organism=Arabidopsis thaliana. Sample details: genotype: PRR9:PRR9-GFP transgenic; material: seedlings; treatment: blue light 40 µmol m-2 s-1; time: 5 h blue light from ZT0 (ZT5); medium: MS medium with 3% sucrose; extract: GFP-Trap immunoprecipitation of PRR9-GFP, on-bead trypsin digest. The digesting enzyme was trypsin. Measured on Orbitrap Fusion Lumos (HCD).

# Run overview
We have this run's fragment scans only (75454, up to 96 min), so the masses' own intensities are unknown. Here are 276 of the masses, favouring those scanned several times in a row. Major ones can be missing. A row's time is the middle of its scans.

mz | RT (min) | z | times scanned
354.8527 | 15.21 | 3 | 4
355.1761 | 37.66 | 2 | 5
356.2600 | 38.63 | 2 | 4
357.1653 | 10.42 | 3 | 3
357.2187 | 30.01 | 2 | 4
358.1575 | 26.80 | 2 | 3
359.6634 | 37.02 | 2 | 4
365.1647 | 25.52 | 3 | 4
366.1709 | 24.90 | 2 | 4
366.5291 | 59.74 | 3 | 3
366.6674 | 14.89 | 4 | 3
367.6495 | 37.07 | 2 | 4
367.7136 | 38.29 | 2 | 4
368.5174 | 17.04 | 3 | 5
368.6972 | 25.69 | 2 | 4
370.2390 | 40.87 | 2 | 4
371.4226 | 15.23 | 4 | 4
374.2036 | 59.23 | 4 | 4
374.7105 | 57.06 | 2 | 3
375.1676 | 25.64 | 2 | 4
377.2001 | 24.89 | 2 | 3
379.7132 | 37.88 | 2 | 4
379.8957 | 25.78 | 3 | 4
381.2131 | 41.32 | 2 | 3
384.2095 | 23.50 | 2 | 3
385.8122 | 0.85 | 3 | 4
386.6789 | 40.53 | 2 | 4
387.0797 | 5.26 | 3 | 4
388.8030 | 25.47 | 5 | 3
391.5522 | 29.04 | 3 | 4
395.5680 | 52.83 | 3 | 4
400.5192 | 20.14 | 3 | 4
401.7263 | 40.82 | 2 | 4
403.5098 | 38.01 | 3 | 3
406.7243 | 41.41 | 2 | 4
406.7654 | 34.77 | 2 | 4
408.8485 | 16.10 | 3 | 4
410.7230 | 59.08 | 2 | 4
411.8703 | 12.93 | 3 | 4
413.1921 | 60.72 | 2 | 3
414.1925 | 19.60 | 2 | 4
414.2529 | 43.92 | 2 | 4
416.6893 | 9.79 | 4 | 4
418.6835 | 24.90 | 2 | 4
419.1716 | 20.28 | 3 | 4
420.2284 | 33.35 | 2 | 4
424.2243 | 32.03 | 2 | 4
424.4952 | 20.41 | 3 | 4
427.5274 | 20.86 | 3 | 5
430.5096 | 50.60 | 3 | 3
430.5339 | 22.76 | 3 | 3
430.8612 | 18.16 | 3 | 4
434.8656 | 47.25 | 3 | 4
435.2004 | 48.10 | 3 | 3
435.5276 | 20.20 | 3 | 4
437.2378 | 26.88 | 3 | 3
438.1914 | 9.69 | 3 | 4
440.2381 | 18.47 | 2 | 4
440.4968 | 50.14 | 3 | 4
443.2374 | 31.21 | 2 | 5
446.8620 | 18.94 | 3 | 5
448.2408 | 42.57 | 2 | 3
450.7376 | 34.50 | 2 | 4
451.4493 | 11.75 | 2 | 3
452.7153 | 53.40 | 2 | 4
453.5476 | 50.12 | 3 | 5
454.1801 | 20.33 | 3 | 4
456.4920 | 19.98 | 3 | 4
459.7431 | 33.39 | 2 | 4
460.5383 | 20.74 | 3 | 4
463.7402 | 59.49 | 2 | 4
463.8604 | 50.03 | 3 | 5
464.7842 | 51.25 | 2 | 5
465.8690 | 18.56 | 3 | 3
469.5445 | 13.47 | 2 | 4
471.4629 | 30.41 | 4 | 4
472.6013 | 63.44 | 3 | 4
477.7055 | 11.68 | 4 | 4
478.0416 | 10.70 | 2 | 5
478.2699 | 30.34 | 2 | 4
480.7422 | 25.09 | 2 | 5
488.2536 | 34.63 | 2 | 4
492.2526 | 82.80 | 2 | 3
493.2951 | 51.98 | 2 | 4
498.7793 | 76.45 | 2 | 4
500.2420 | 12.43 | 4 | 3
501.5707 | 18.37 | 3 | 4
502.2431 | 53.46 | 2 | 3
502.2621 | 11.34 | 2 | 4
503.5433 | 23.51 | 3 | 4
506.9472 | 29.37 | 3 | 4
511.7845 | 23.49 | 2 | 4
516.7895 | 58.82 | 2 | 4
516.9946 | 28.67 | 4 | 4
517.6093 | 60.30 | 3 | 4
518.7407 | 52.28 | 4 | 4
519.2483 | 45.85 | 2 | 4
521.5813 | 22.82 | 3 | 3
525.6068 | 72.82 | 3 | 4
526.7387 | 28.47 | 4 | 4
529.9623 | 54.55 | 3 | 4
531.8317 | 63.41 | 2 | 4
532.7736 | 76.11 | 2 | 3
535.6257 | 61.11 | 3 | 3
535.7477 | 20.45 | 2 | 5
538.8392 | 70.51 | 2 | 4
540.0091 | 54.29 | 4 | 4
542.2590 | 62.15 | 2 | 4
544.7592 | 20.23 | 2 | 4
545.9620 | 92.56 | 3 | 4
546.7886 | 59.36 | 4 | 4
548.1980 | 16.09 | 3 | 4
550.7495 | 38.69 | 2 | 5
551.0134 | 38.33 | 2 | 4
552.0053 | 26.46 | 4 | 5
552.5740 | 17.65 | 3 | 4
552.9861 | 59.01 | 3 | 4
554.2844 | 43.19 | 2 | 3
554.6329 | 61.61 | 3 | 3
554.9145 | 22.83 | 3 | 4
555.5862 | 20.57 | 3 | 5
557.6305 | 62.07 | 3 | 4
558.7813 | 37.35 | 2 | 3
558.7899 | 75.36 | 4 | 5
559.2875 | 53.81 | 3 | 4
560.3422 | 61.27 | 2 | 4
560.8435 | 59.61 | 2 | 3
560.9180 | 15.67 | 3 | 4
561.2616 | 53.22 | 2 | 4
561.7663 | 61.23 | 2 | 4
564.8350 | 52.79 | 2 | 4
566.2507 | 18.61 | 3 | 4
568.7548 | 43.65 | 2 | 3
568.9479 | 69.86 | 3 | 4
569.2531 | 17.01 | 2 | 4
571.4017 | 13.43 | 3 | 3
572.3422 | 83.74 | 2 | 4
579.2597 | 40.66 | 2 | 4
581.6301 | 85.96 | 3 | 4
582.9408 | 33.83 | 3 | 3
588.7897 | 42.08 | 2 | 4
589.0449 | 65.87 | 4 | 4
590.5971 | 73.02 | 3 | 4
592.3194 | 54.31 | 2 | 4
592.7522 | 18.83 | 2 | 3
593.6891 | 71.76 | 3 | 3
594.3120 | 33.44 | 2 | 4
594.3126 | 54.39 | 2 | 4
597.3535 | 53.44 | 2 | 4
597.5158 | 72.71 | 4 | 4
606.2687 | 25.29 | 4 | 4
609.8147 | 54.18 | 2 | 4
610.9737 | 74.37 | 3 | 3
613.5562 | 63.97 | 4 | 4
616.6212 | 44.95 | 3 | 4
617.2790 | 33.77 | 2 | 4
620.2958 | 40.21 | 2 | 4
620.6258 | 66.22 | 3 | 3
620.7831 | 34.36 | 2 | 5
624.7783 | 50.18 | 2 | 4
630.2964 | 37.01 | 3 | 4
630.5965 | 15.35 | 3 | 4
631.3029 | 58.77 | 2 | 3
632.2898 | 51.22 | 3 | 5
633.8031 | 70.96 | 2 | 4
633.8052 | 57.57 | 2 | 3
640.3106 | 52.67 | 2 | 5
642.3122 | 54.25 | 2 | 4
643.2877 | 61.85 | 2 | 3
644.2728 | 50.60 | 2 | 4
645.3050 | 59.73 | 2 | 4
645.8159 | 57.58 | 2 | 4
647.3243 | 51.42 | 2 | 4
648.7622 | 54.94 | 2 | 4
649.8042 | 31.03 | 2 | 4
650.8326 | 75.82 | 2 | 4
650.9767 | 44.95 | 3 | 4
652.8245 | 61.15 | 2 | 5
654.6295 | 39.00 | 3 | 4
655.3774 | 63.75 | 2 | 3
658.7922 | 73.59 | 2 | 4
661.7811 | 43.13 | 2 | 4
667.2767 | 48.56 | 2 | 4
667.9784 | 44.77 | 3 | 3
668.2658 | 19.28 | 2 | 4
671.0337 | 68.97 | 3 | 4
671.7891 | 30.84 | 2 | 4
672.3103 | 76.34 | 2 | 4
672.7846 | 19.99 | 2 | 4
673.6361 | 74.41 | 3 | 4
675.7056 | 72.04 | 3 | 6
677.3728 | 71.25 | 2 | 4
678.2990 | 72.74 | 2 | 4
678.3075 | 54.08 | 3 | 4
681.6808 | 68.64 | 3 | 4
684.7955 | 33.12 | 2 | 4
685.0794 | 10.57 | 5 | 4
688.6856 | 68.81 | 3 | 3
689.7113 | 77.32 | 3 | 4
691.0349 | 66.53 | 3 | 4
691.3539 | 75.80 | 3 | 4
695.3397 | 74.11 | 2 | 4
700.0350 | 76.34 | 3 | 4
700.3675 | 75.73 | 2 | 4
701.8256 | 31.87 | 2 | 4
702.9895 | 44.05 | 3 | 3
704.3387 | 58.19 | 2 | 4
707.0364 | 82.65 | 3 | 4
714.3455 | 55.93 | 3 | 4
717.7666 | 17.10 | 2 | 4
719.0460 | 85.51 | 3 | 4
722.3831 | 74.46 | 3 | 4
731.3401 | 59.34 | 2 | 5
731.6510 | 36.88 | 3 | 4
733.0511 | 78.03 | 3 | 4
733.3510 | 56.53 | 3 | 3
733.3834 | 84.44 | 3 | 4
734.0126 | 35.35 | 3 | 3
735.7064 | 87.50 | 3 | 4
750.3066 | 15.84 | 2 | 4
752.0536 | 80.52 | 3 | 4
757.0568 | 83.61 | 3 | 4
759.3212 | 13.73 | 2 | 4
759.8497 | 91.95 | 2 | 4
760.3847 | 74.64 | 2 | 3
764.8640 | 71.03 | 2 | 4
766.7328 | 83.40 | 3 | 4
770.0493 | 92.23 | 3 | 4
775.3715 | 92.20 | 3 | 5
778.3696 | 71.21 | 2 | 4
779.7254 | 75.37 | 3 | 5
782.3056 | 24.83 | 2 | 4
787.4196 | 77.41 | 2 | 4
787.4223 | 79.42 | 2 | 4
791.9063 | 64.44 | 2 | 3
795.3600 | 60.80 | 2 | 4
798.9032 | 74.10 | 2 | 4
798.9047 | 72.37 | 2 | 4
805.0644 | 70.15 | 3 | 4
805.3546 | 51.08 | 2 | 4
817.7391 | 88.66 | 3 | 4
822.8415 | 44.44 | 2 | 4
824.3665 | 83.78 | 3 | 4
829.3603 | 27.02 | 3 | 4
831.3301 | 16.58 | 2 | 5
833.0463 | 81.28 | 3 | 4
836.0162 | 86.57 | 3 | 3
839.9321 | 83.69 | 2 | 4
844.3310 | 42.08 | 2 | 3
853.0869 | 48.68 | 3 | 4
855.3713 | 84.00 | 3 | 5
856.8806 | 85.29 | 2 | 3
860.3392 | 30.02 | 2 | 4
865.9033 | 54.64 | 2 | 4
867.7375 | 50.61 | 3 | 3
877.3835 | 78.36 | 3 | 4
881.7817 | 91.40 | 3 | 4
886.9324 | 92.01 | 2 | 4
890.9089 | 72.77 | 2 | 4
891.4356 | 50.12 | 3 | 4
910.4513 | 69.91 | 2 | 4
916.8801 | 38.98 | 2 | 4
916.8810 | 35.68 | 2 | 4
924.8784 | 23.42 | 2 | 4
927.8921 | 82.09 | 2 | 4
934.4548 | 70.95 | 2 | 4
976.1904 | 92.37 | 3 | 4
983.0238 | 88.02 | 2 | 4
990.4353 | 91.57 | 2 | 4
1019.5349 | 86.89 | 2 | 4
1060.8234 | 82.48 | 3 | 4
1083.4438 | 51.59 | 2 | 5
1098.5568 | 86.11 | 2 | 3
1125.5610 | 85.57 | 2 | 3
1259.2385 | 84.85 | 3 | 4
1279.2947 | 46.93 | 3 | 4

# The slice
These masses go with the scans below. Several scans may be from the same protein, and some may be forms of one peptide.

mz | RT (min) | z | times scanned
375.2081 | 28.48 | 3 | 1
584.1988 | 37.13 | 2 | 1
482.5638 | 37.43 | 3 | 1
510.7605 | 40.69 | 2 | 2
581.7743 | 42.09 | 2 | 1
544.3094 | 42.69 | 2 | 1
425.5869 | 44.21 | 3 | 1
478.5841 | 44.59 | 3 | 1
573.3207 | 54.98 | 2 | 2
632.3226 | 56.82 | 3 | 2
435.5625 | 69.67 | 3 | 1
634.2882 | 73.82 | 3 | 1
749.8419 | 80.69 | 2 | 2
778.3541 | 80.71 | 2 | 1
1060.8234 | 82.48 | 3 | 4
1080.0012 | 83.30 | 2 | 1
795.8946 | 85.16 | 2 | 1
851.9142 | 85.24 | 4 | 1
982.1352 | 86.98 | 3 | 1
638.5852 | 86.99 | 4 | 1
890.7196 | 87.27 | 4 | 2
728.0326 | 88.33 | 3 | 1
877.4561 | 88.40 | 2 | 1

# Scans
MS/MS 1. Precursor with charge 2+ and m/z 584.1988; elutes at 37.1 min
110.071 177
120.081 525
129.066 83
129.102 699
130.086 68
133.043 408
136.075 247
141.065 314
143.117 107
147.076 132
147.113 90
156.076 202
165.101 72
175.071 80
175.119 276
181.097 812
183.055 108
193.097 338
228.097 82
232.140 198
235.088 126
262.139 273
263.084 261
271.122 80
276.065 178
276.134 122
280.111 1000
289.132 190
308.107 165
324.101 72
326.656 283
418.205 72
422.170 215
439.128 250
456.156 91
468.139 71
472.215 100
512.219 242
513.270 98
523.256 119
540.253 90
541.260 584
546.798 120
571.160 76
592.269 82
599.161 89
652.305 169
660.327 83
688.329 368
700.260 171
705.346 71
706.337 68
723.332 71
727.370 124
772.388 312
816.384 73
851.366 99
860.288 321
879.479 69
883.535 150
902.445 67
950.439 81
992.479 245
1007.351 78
Ion assignments: 280.111 a2 | 120.081 imm. F | 133.043 a1 | 860.288 y6 | 262.139 y2 | 439.128 C(cam)DY internal | 136.075 imm. Y | 422.170 y3 | 700.260 y5 | 308.107 b2 | 599.161 C(cam)DYC(cam) internal | 1007.351 y7 | 468.139 b3
Shortlist:
1. C(cam)FC(cam)DYC(cam)KD [about even]
Source protein: Defensin-like protein 197 (ATTI6, O22869), if the peptide is right

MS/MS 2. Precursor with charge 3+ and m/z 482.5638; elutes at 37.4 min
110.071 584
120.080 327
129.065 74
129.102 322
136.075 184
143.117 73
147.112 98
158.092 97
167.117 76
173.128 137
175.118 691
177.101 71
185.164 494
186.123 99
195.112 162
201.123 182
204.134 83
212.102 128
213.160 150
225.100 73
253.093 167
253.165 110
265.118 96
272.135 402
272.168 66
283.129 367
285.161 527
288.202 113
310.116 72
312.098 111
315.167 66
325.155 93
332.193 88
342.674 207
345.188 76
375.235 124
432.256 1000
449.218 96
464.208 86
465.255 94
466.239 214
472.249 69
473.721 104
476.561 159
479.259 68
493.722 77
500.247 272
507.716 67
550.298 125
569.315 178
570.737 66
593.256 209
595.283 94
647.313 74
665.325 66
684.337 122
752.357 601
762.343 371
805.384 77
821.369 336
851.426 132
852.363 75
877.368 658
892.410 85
Ion assignments: 432.256 y4 | 175.118 y1 | 877.368 b7 | 110.071 imm. H | 285.161 y5++ | 272.135 RD internal | 762.343 b6 | 120.080 imm. F | 500.247 b4 | 342.674 y6++ | 201.123 SL internal | 569.315 y5 | 253.093 DH internal | 476.561 p-H2O+++ | 173.128 SL-CO internal | 375.235 y3 | 684.337 y6 | 288.202 y2 | 253.165 b2-NH3 | 473.721 y8++ | 158.092 y1-NH3 | 647.313 b5 | 225.100 DH-CO internal | 310.116 DHG internal | 472.249 a4 | 507.716 b8++ | 570.737 b10-H2O++
Shortlist:
1. IRDDFDDHGSLR [almost certain]
Source protein: FIP1[V]-like protein (FIPS5, F4KDH9)
Looks chimeric with: IVSDAFQGK, 2+, precursor 482.76. Ions: 147.112 y1 | 204.134 y2 | 213.160 b2 | 332.193 y3 | 479.259 y4 | 550.298 y5 | 665.325 y6 | 752.357 y7 | 851.426 y8

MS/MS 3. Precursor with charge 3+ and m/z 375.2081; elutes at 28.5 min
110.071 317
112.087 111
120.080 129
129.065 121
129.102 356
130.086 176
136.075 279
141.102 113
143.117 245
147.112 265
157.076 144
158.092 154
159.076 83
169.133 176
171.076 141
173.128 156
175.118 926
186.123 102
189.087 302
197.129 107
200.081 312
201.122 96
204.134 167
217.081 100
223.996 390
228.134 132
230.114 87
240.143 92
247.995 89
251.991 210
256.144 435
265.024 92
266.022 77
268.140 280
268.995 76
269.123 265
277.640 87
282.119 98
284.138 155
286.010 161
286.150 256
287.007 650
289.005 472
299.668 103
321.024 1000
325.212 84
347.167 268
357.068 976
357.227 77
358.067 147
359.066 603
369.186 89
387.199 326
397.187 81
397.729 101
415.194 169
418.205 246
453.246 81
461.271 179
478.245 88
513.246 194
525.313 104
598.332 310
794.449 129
Ion assignments: 129.102 y1-H2O | 110.071 imm. H | 598.332 y6 | 147.112 y1 | 461.271 y5 | 130.086 y1-NH3 | 204.134 y2 | 173.128 a2 | 794.449 y8 | 299.668 y6++ | 186.123 y2-H2O | 397.729 y8++ | 201.122 b2 | 453.246 y9-H2O++
Shortlist:
1. LSEPVHGSIGK [highly likely]
Source protein: FIP1[V]-like protein (FIPS5, F4KDH9)

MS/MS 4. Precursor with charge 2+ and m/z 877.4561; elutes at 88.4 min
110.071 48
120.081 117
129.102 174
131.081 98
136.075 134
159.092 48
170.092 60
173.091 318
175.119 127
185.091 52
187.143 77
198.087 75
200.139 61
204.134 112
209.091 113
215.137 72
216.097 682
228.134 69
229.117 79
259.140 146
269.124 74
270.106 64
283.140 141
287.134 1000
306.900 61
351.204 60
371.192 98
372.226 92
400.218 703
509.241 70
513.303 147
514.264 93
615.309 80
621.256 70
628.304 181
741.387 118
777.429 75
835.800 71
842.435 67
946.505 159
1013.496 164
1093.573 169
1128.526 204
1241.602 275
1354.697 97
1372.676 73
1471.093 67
Ion assignments: 287.134 b3 | 400.218 b4 | 216.097 b2 | 1241.602 y11 | 1128.526 y10 | 628.304 y5 | 129.102 y1-H2O | 1013.496 y9 | 513.303 b5 | 259.140 a3 | 136.075 imm. Y | 741.387 y6 | 120.081 imm. F | 204.134 y2 | 131.081 a1 | 1354.697 y12 | 514.264 y4 | 372.226 a4 | 229.117 LD internal | 187.143 TL-CO internal | 198.087 b2-H2O | 269.124 b3-H2O | 215.137 TL internal | 228.134 LN internal | 842.435 y7 | 200.139 LN-CO internal | 351.204 y3
Shortlist:
1. (cam)-TGALLLDGNTLNYFGK [more likely than not]
Source protein: Chlorophyll a-b binding protein CP26, chloroplastic (LHCB5, Q9XF89), if the peptide is right

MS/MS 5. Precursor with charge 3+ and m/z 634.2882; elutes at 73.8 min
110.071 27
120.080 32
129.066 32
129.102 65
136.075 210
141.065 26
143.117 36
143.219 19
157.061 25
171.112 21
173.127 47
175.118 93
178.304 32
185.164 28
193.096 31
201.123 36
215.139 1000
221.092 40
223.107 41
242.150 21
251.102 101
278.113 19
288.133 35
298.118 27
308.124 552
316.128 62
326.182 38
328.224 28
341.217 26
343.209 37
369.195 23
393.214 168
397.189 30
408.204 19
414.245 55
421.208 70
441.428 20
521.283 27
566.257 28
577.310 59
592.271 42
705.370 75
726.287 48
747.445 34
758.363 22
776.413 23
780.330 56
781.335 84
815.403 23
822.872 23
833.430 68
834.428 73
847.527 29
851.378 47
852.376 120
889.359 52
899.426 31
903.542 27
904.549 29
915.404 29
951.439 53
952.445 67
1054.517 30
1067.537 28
Ion assignments: 136.075 imm. Y | 175.118 y1 | 889.359 y6 | 726.287 y5 | 129.066 b2 | 120.080 imm. F | 899.426 b8 | 915.404 y14++ | 566.257 y4
Shortlist:
1. AGEEIRDQLYC(cam)FEDR [highly likely]
Source protein: Histidine--tRNA ligase, chloroplastic/mitochondrial (At3g46100, O82413)

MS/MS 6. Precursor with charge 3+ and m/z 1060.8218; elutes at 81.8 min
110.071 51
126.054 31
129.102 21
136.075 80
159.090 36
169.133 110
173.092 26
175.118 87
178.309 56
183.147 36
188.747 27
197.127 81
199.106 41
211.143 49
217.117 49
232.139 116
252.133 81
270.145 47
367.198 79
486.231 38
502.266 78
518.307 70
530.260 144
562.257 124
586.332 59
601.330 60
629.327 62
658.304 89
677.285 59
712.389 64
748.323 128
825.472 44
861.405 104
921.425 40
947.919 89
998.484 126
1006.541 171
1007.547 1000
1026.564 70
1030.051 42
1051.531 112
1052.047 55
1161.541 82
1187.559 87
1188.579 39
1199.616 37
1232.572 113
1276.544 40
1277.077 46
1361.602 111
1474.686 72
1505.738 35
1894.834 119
Ion assignments: 530.260 PPTAY internal | 748.323 y7 | 562.257 y5 | 1894.834 y16 | 232.139 y2 | 1232.572 y11 | 1361.602 y12 | 169.133 a2 | 861.405 y8 | 947.919 y16++ | 175.118 y1 | 1161.541 y10 | 197.127 b2 | 252.133 PTA-H2O internal | 136.075 imm. Y | 367.198 PPTA internal | 1474.686 y13 | 629.327 b6 | 601.330 a6 | 677.285 y6 | 110.071 imm. H | 270.145 PTA internal
Shortlist:
1. VPPTAYPLTGSSDPC(cam)YIEAYHLADTNDGR [almost certain]
Source protein: Protein TPLATE (TPLATE, F4J8D3)

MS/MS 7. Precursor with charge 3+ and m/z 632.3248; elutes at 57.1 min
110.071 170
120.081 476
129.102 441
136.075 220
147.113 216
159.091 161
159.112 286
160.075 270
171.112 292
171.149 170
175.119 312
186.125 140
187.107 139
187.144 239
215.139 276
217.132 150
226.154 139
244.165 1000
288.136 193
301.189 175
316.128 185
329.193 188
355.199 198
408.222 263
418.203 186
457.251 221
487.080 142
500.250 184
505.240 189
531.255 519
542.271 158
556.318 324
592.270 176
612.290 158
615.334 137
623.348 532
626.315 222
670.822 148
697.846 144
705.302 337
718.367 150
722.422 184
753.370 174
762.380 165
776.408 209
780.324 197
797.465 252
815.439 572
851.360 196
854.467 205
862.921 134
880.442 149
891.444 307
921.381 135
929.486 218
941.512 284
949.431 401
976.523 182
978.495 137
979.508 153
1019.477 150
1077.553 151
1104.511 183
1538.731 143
Ion assignments: 244.165 y2 | 120.081 imm. F | 129.102 y1-H2O | 891.444 y15++ | 171.112 b2 | 626.315 p-H2O+++ | 147.113 y1 | 776.408 y6 | 355.199 b4-H2O | 976.523 y8 | 753.370 b13-H2O++ | 110.071 imm. H | 762.380 b13++ | 159.091 imm. W | 697.846 y11++ | 226.154 y2-H2O | 862.921 y14++
Shortlist:
1. LGTTQSHH(cam)SLWFAQPK [less likely]
2. LGTTQSH(cam)HSLWFAQPK [less likely]
These differ only in where the modification sits.
Source protein: Small ribosomal subunit protein uS3c (rps3, P56798), if the peptide is right

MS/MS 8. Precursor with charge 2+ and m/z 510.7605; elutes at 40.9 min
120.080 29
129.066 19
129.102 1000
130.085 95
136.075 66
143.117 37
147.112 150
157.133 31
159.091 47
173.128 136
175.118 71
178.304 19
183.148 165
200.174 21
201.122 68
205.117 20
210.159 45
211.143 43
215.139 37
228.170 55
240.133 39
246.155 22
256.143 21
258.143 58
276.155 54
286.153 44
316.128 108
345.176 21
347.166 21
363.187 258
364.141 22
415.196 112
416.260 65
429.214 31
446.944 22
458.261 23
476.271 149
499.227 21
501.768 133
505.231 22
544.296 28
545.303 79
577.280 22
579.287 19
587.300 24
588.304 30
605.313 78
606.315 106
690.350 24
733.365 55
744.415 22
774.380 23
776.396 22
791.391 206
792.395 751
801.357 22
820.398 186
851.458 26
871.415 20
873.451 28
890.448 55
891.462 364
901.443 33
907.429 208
Ion assignments: 907.429 y9 | 820.398 y8 | 173.128 a2 | 545.303 y5 | 175.118 y1 | 201.122 b2 | 416.260 y4 | 733.365 y7 | 246.155 y2 | 345.176 b4
Shortlist:
1. ISSGMEGIAR [almost certain]
Source protein: Small ribosomal subunit protein uS3c (rps3, P56798)
Looks chimeric with: KVWEISEK, 2+, precursor 509.78. Ions: 147.112 y1 | 228.170 b2 | 276.155 y2 | 363.187 y3 | 476.271 y4 | 605.313 y5 | 791.391 y6

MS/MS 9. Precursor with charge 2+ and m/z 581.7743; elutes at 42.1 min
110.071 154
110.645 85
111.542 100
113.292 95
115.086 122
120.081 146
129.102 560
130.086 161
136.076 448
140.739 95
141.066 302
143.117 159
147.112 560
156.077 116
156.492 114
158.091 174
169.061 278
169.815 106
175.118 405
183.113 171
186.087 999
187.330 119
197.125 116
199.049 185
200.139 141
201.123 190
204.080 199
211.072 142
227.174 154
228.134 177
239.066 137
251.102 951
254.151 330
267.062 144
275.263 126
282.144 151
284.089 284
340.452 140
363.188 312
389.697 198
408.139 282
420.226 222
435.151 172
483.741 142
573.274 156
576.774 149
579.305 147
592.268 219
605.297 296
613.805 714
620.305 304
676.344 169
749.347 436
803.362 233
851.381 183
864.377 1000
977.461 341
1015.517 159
Ion assignments: 864.377 y7 | 186.087 b2 | 129.102 y1-H2O | 147.112 y1 | 749.347 y6 | 977.461 y8 | 620.305 y5 | 169.061 b2-NH3 | 420.226 y3 | 158.091 a2 | 130.086 y1-NH3 | 282.144 b3-NH3
Shortlist:
1. ANIDEAEC(cam)LK [almost certain]
Source protein: UDP-glucosyl transferase 73B2 (UGT73B2, Q94C57)

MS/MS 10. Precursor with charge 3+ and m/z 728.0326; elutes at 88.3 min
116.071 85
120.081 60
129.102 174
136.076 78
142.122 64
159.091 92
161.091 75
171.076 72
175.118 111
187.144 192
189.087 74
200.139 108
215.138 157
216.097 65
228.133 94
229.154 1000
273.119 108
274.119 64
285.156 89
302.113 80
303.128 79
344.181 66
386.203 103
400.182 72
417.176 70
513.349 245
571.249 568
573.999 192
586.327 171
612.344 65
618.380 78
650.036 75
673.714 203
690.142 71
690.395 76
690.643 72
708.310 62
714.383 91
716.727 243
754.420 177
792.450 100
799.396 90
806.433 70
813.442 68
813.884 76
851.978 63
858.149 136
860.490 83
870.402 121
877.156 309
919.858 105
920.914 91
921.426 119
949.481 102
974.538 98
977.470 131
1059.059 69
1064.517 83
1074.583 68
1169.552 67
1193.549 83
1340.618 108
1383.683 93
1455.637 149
Ion assignments: 229.154 y2 | 571.249 PGGPFD internal | 187.144 a2 | 215.138 b2 | 977.470 b18++ | 273.119 TNG internal | 386.203 b4 | 1383.683 b12 | 799.396 y8 | 285.156 NGL internal | 400.182 NGLD internal | 417.176 GPFD internal | 344.181 y3 | 120.081 imm. F
Shortlist:
1. ITNGLDFEDKLHPGGPFDPL [highly likely]
Source protein: Chlorophyll a-b binding protein CP26, chloroplastic (LHCB5, Q9XF89)

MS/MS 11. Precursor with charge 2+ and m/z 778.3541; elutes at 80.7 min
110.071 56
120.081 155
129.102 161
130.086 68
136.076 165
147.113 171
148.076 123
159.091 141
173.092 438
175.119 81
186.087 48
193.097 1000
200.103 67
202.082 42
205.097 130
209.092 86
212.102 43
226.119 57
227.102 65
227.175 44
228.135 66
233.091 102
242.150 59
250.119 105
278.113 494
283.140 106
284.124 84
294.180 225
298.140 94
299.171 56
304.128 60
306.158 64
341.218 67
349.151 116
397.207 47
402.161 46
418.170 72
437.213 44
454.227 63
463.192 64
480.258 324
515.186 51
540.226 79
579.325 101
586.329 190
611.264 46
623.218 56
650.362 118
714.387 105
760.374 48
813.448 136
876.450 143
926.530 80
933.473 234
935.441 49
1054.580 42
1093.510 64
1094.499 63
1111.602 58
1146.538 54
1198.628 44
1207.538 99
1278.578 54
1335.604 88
Ion assignments: 193.097 a1 | 278.113 b2 | 480.258 y3 | 933.473 y8 | 294.180 y2 | 147.113 y1 | 136.076 imm. Y | 129.102 y1-H2O | 120.081 imm. F | 876.450 y7 | 159.091 imm. W | 650.362 y5 | 349.151 b3 | 250.119 a2 | 579.325 y4 | 1207.538 y10 | 298.140 PEA internal | 1335.604 y12 | 209.092 PE-H2O internal | 284.124 GPE internal | 130.086 y1-NH3 | 227.102 PE internal | 463.192 b4 | 1093.510 y9 | 623.218 b5 | 1278.578 y11 | 186.087 AN internal | 397.207 PEAV internal
Shortlist:
1. (cam)-YGANC(cam)GPEAVWFK [highly likely]
Source protein: Chlorophyll a-b binding protein CP26, chloroplastic (LHCB5, Q9XF89)

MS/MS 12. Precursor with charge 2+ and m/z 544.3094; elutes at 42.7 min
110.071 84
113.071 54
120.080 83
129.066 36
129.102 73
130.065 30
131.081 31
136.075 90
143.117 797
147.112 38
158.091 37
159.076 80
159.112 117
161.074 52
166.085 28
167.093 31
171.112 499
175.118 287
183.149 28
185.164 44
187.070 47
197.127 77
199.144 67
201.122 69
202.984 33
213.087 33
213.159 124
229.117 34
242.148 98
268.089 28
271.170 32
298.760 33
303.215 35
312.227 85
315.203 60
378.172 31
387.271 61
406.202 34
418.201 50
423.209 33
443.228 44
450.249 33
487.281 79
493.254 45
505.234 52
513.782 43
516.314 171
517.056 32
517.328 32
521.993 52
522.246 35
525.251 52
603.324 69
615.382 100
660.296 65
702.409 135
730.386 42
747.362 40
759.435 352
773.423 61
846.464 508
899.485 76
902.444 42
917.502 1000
Ion assignments: 917.502 y9 | 143.117 a2 | 846.464 y8 | 171.112 b2 | 759.435 y7 | 175.118 y1 | 516.314 y4 | 702.409 y6 | 213.159 VI internal | 615.382 y5 | 242.148 b3 | 159.076 AS internal | 899.485 y9-H2O | 201.122 VE-CO internal | 387.271 y3 | 185.164 VI-CO internal | 158.091 y1-NH3 | 229.117 VE internal | 450.249 y9-H2O++ | 131.081 AS-CO internal
Shortlist:
1. AVASGSVEVIR [almost certain]
Source protein: Protein TPLATE (TPLATE, F4J8D3)

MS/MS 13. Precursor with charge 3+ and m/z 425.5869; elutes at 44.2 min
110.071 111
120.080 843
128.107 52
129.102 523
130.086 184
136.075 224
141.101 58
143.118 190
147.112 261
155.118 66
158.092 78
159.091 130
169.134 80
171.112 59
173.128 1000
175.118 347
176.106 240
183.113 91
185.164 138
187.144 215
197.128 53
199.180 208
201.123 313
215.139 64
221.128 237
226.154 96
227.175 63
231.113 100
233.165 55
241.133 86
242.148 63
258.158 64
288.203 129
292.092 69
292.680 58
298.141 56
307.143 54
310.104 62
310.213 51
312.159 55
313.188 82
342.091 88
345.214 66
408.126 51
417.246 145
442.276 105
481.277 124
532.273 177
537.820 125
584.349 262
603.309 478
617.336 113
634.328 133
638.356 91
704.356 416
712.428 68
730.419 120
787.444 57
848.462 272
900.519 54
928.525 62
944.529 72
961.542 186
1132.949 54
Ion assignments: 173.128 a2 | 129.102 y1-H2O | 201.123 b2 | 848.462 y7 | 147.112 y1 | 136.075 imm. Y | 961.542 y8 | 130.086 y1-NH3 | 537.820 y9++ | 481.277 y8++ | 183.113 b2-H2O | 944.529 y8-NH3 | 345.214 y3
Shortlist:
1. TVILYRPSPTK [almost certain]
Source protein: D-ribulose kinase (AT9943_LOCUS7305, A0A7G2EC68)
Looks chimeric with: FTADELR, 2+, precursor 426.22. Ions: 175.118 y1 | 288.203 y2 | 417.246 y3 | 532.273 y4 | 603.309 y5 | 704.356 y6

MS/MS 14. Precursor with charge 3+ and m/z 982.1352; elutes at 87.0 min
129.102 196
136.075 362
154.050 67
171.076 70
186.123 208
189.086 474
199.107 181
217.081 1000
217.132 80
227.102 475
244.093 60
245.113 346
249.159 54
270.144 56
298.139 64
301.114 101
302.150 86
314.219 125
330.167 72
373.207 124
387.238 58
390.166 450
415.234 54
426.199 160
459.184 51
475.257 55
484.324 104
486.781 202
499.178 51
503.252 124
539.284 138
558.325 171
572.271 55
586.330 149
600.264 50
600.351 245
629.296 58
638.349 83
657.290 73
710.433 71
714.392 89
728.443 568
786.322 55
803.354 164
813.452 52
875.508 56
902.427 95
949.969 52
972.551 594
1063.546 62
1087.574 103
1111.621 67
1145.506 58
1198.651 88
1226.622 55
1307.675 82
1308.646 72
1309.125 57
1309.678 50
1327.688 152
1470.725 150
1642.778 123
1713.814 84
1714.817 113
Ion assignments: 217.081 b2 | 972.551 y9 | 728.443 y7 | 227.102 y2-H2O | 189.086 a2 | 390.166 PEY internal | 136.075 imm. Y | 245.113 y2 | 600.351 PFGLGK internal | 186.123 GK internal | 486.781 y9++ | 558.325 y5 | 1470.725 y13 | 314.219 GKK internal | 503.252 IPEY internal | 373.207 y3 | 1642.778 y15 | 1714.817 y16 iso1 | 1087.574 y10 | 301.114 NGE internal | 302.150 PFG internal | 1713.814 y16 | 1307.675 y12 | 330.167 b3 | 710.433 y7-H2O | 244.093 AGD internal | 875.508 y8 | 415.234 PFGL internal
Shortlist:
1. SEIPEYLNGEVAGDYGYDPFGLGKKPE [almost certain]
Source protein: Chlorophyll a-b binding protein CP26, chloroplastic (LHCB5, Q9XF89)

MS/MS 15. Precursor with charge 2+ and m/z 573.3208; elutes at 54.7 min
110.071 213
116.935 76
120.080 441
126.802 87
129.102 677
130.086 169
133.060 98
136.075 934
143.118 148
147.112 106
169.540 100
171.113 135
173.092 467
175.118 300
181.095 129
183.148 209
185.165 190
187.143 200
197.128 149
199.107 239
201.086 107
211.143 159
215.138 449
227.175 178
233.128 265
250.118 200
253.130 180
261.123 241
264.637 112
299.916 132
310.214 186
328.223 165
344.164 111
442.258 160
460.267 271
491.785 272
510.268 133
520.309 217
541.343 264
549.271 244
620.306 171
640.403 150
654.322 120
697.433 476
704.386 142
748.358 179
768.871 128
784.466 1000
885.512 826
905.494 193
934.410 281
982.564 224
Ion assignments: 784.466 y8 | 136.075 imm. Y | 885.512 y9 | 697.433 y7 | 173.092 y2 | 491.785 y10++ | 233.128 a2 | 541.343 y5 | 261.123 b2 | 199.107 PT internal | 982.564 y10 | 171.113 PT-CO internal | 181.095 PT-H2O internal | 344.164 b3-H2O
Shortlist:
1. YPTSGVVLRPG [almost certain]
Source protein: Uncharacterized protein At1g32220, chloroplastic (At1g32220, Q9FVR6)

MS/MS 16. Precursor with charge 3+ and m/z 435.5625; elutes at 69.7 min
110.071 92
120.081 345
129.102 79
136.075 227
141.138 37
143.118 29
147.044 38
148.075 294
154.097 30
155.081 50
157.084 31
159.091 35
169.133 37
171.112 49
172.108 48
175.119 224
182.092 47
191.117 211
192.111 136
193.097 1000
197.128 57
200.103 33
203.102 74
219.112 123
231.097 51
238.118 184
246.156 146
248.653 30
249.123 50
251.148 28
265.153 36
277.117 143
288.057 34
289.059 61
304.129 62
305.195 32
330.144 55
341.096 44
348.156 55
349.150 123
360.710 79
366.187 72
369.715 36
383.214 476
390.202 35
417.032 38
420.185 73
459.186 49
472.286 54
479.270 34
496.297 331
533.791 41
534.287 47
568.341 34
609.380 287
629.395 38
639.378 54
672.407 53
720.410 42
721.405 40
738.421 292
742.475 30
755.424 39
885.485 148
Ion assignments: 193.097 a1 | 383.214 y3 | 120.081 imm. F | 496.297 y4 | 738.421 y6 | 609.380 y5 | 136.075 imm. Y | 175.119 y1 | 191.117 AF-CO internal | 885.485 y7 | 246.156 y2 | 277.117 FE internal | 192.111 y3++ | 349.150 b2 | 219.112 AF internal | 110.071 imm. H | 360.710 y6-H2O++ | 420.185 b3 | 366.187 y3-NH3 | 330.144 AFE-H2O internal | 348.156 AFE internal | 249.123 FE-CO internal | 172.108 QA-CO internal | 534.287 y9-NH3++ | 720.410 y6-H2O | 533.791 y9-H2O++ | 721.405 y6-NH3 | 369.715 y6++ | 390.202 FEL internal | 479.270 y4-NH3 | 200.103 QA internal | 305.195 y5++ | 248.653 y4++ | 251.148 IH internal
Shortlist:
1. (cam)-YQAFELIHAR [more likely than not]
Source protein: Chlorophyll a-b binding protein CP26, chloroplastic (LHCB5, Q9XF89), if the peptide is right

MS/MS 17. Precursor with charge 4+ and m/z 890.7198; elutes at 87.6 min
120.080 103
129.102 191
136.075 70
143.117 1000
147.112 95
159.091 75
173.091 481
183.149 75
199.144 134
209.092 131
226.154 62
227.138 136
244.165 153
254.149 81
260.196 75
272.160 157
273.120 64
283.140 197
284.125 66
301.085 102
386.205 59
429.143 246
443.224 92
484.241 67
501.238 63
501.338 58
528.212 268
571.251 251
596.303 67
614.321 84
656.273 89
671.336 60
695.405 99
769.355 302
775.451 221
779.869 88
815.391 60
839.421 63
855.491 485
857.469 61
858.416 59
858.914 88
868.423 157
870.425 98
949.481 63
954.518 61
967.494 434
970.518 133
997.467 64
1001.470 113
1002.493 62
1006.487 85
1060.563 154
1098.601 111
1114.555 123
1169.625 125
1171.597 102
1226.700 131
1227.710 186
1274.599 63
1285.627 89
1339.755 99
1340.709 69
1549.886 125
Ion assignments: 143.117 a1 | 855.491 y8 | 571.251 PGGPFD internal | 775.451 y15++ | 129.102 y1-H2O | 272.160 b2 | 1060.563 y21++ | 244.165 a2 | 970.518 y9 | 1549.886 y15 | 120.080 imm. F | 1339.755 y13 | 147.112 y1 | 443.224 b4 | 1285.627 b11-H2O | 254.149 b2-H2O | 260.196 y2 | 596.303 PEQGAL internal | 997.467 b18-NH3++ | 273.120 TNG internal | 671.336 b6 | 386.205 b3 | 501.338 y5
Shortlist:
1. (cam)-ITNGLDFEDKLHPGGPFDPLGLAKDPEQGALLK [less likely]
Source protein: Chlorophyll a-b binding protein CP26, chloroplastic (LHCB5, Q9XF89), if the peptide is right

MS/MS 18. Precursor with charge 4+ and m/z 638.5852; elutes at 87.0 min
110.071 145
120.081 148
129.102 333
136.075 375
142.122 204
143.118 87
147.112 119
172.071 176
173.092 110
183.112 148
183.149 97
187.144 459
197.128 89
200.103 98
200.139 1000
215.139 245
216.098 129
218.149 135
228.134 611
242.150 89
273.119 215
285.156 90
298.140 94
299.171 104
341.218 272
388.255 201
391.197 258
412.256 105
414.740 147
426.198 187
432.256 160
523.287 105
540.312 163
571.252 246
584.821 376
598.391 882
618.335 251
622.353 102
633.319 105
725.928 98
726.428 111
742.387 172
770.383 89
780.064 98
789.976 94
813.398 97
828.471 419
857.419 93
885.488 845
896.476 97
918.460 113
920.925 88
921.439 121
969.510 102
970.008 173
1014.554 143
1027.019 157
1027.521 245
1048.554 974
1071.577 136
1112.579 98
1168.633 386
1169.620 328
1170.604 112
Against scan 10, this peptide measures about 369.24 Da heavier. Recurring here: that scan's b2. Moved by the same mass: that scan's y2 to 598.391 (y6 here), y8 to 1168.633 (y12 here).
Ion assignments: 200.139 y2-H2O | 598.391 y6 | 187.144 a2 | 1168.633 y12 | 584.821 y12++ | 129.102 y1-H2O | 571.252 PGGPFD internal | 215.139 b2 | 1027.521 y19++ iso1 | 273.119 TNG internal | 388.255 y4 | 970.008 y18++ iso1 | 1027.019 y19++ | 120.081 imm. F | 110.071 imm. H | 1014.554 y10 | 1071.577 y11 | 218.149 y2 | 147.112 y1 | 969.510 y18++ | 285.156 NGL internal | 242.150 GLA internal | 197.128 b2-H2O
Shortlist:
1. ITNGLDFEDKLHPGGPFDPLGLAK [highly likely]
Source protein: Chlorophyll a-b binding protein CP26, chloroplastic (LHCB5, Q9XF89)

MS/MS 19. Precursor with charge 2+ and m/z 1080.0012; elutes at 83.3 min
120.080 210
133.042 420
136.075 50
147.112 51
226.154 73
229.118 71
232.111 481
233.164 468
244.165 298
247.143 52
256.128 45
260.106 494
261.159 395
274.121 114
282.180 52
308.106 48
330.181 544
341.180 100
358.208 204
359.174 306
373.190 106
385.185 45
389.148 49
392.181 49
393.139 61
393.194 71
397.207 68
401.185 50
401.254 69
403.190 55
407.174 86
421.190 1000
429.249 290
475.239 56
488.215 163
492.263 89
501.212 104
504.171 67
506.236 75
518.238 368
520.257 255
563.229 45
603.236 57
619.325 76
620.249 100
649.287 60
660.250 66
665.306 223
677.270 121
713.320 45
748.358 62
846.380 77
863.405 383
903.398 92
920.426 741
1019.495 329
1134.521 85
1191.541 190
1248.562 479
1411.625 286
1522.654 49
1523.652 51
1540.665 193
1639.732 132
Ion assignments: 421.190 b3 | 920.426 y8 | 260.106 C(cam)V internal | 232.111 C(cam)V-CO internal | 1248.562 y12 | 233.164 a2 | 133.042 imm. C(cam) | 261.159 b2 | 863.405 y7 | 518.238 y4 | 1019.495 y9 | 359.174 C(cam)VV internal | 244.165 y2 | 1411.625 y13 | 520.257 b4 | 665.306 y5 | 120.080 imm. F | 358.208 y3 | 1540.665 y14 | 1191.541 y11 | 488.215 C(cam)VVE internal | 1639.732 y15 | 274.121 IC(cam) internal | 373.190 IC(cam)V internal | 501.212 y4-NH3 | 620.249 PTFC(cam)N internal | 341.180 y3-NH3 | 903.398 y8-NH3 | 492.263 a4 | 1134.521 y10 | 846.380 y7-NH3 | 619.325 b5 | 226.154 y2-H2O | 229.118 VE internal | 393.194 a3 | 393.139 YGGD internal | 147.112 y1 | 1523.652 y14-NH3 | 136.075 imm. Y | 1522.654 y14-H2O | 392.181 VEY internal | 308.106 FC(cam) internal | 256.128 GPT internal
Shortlist:
1. FIC(cam)VVEYGGDVGPTFC(cam)NPK [almost certain]
Source protein: Defensin-like protein 197 (ATTI6, O22869)

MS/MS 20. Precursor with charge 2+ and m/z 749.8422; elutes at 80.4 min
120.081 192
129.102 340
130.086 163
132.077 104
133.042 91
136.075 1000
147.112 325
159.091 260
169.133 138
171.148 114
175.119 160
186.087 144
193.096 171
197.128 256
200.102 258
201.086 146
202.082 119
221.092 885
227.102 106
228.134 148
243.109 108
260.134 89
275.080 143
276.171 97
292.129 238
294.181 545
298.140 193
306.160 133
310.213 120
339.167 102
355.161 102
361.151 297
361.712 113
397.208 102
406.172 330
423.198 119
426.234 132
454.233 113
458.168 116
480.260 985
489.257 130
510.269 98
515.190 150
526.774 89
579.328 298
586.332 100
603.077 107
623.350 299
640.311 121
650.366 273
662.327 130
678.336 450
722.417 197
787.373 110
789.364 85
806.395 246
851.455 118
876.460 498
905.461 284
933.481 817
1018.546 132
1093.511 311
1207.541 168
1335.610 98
Compared with scan 11, the neutral mass is about 57.02 Da lighter. Shared peaks include scan 11's y2, y3, y4, y5, y7, y8, y9 and y12. Moved by the same mass: that scan's b2 to 221.092, b3 to 292.129, b4 to 406.172.
Ion assignments: 136.075 imm. Y | 480.260 y3 | 221.092 b2 | 933.481 y8 | 294.181 y2 | 876.460 y7 | 129.102 y1-H2O | 406.172 b4 | 147.112 y1 | 1093.511 y9 | 579.328 y4 | 650.366 y5 | 159.091 imm. W | 292.129 b3 | 298.140 PEA internal | 120.081 imm. F | 193.096 a2 | 130.086 y1-NH3 | 201.086 EA internal | 186.087 AN internal | 275.080 NC(cam) internal | 243.109 GAN internal | 227.102 PE internal | 397.208 PEAV internal | 355.161 GPEA internal | 1335.610 y12 | 276.171 y2-H2O | 133.042 imm. C(cam)
Shortlist:
1. YGANC(cam)GPEAVWFK [almost certain]
Source protein: Chlorophyll a-b binding protein CP26, chloroplastic (LHCB5, Q9XF89)

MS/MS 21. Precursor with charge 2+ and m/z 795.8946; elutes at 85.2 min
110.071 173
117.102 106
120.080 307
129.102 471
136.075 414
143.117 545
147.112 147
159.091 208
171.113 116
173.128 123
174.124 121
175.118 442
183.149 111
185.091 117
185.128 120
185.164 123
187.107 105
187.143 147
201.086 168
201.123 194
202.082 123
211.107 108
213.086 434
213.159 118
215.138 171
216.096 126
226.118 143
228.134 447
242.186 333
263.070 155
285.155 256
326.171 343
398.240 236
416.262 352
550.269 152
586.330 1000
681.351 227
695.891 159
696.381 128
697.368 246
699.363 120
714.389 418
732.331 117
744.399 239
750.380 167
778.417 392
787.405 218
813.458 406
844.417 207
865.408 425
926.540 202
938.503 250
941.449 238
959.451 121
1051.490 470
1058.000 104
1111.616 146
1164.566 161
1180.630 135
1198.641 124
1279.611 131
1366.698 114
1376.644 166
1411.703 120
Ion assignments: 129.102 y1-H2O | 1051.490 y9 | 865.408 y8 | 159.091 imm. W | 215.138 b2 | 750.380 y7 | 1376.644 y12 | 1164.566 y10 | 550.269 y5 | 147.112 y1 | 187.143 a2 | 1279.611 y11
Shortlist:
1. LTPDLWDTVC(cam)SGVK [almost certain]
Source protein: Protein TPLATE (TPLATE, F4J8D3)

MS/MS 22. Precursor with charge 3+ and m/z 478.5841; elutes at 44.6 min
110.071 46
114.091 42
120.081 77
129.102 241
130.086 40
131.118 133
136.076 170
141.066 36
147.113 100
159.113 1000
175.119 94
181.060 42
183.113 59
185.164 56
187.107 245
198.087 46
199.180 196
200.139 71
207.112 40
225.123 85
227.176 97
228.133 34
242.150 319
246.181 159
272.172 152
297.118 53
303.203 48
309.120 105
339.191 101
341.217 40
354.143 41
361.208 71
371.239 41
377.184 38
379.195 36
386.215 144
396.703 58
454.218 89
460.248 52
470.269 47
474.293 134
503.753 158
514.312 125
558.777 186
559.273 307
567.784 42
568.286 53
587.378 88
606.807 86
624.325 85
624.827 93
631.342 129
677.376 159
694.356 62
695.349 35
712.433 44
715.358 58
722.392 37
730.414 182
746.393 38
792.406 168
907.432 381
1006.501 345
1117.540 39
Ion assignments: 159.113 a2 | 907.432 y7 | 1006.501 y8 | 242.150 LQ internal | 559.273 y9-NH3++ | 187.107 b2 | 558.777 y9-H2O++ | 136.076 imm. Y | 792.406 y6 | 677.376 y5 | 503.753 y8++ | 272.172 y2 | 386.215 y3 | 514.312 y4 | 339.191 y5++ | 175.119 y1 | 624.827 y10++ iso1 | 454.218 y7++ | 624.325 y10++ | 200.139 QV-CO internal | 396.703 y6++ | 568.286 y9++ iso1 | 567.784 y9++ | 341.217 VLQ internal | 1117.540 y9-NH3 | 228.133 QV internal
Shortlist:
1. SVLQVDDYKNPR [almost certain]
Source protein: Mitochondrial carnitine/acylcarnitine carrier-like protein (BOU, Q93XM7)

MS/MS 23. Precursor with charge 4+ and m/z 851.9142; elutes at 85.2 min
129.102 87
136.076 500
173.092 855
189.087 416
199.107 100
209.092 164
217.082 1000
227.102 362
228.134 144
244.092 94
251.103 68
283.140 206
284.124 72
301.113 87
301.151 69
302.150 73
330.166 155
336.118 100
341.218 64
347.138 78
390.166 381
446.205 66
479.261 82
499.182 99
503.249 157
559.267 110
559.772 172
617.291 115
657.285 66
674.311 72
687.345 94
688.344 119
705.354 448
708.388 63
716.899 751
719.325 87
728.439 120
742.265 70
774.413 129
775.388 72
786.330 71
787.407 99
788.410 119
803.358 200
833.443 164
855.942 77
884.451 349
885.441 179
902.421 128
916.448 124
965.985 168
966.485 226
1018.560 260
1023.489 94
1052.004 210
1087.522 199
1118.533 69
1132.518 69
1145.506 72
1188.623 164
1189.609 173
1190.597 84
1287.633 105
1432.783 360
Against scan 14, the neutral mass is about 460.24 Da heavier. Recurring here: that scan's b2 and b3. Shifted by that mass, divided by the ion's charge: scan 14's y2 to 705.354 (y6 here), y3 to 833.443 (y7 here), y5 to 1018.560 (y9 here), y9 to 1432.783 (y13 here), y9++ to 716.899 (y13++ here).
Ion assignments: 217.082 b2 | 716.899 y13++ | 136.076 imm. Y | 705.354 y6 | 189.087 a2 | 390.166 PEY internal | 227.102 PE internal | 1432.783 y13 | 884.451 y16++ | 1018.560 y9 | 966.485 y17++ iso1 | 1052.004 y19++ | 1087.522 y20++ | 965.985 y17++ | 833.443 y7 | 209.092 PE-H2O internal | 503.249 IPEY internal | 330.166 b3 | 228.134 LN internal | 774.413 y14++ | 617.291 PEYLN internal | 199.107 PE-CO internal | 336.118 GDY internal | 499.182 DYGY internal | 1023.489 y18++ | 244.092 EN internal | 687.345 y6-H2O | 301.113 NGE internal | 129.102 y1-H2O | 719.325 b6 | 479.261 y4 | 855.942 y15++ | 302.150 PFG internal | 674.311 PEYLNG internal | 1132.518 b10 | 708.388 y13-NH3++
Shortlist:
1. SEIPEYLNGEVAGDYGYDPFGLGKKPENFAK [almost certain]
Source protein: Chlorophyll a-b binding protein CP26, chloroplastic (LHCB5, Q9XF89)

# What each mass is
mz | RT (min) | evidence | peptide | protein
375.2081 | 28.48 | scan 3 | LSEPVHGSIGK | FIPS5
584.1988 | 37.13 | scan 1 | C(cam)FC(cam)DYC(cam)KD (uncertain) | ATTI6, if the peptide is right
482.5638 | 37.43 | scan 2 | IRDDFDDHGSLR | FIPS5
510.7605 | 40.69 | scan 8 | ISSGMEGIAR | rps3
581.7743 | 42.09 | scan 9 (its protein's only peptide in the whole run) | ANIDEAEC(cam)LK | UGT73B2 (rests on one peptide)
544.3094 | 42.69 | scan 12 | AVASGSVEVIR | TPLATE
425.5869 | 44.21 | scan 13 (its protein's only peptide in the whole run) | TVILYRPSPTK | D-ribulose kinase (A0A7G2EC68) (rests on one peptide)
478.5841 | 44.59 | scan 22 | SVLQVDDYKNPR | BOU
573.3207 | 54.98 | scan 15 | YPTSGVVLRPG | At1g32220
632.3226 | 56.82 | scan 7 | LGTTQSHH(cam)SLWFAQPK (only a guess) | rps3, if the peptide is right
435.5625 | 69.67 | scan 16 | (cam)-YQAFELIHAR (uncertain) | LHCB5, if the peptide is right
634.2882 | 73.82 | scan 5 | AGEEIRDQLYC(cam)FEDR | At3g46100
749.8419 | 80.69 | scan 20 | YGANC(cam)GPEAVWFK | LHCB5
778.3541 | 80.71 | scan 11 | (cam)-YGANC(cam)GPEAVWFK | LHCB5
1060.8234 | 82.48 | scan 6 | VPPTAYPLTGSSDPC(cam)YIEAYHLADTNDGR | TPLATE
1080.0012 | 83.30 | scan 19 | FIC(cam)VVEYGGDVGPTFC(cam)NPK | ATTI6
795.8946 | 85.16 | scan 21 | LTPDLWDTVC(cam)SGVK | TPLATE
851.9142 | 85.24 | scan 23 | SEIPEYLNGEVAGDYGYDPFGLGKKPENFAK | LHCB5
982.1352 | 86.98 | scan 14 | SEIPEYLNGEVAGDYGYDPFGLGKKPE | LHCB5
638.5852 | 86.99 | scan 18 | ITNGLDFEDKLHPGGPFDPLGLAK | LHCB5
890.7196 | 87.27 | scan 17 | (cam)-ITNGLDFEDKLHPGGPFDPLGLAKDPEQGALLK (only a guess) | LHCB5, if the peptide is right
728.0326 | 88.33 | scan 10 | ITNGLDFEDKLHPGGPFDPL | LHCB5
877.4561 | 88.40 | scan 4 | (cam)-TGALLLDGNTLNYFGK (uncertain) | LHCB5, if the peptide is right

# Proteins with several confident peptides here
- Scans 2 and 3: 2 peptides of FIP1[V]-like protein (FIPS5, F4KDH9). These scans cover residues 833-844 and 1093-1103 of its 1196 residues.
- Scans 6, 12 and 21: 3 peptides of Protein TPLATE (TPLATE, F4J8D3). These scans cover residues 70-83, 261-271 and 765-793 of its 1176 residues.
- Scans 10, 11, 14, 18, 20 and 23: 5 peptides of Chlorophyll a-b binding protein CP26, chloroplastic (LHCB5, Q9XF89). These scans cover residues 79-109, 137-149 and 190-213 of its 280 residues. Scans 4, 16 and 17 may belong here too.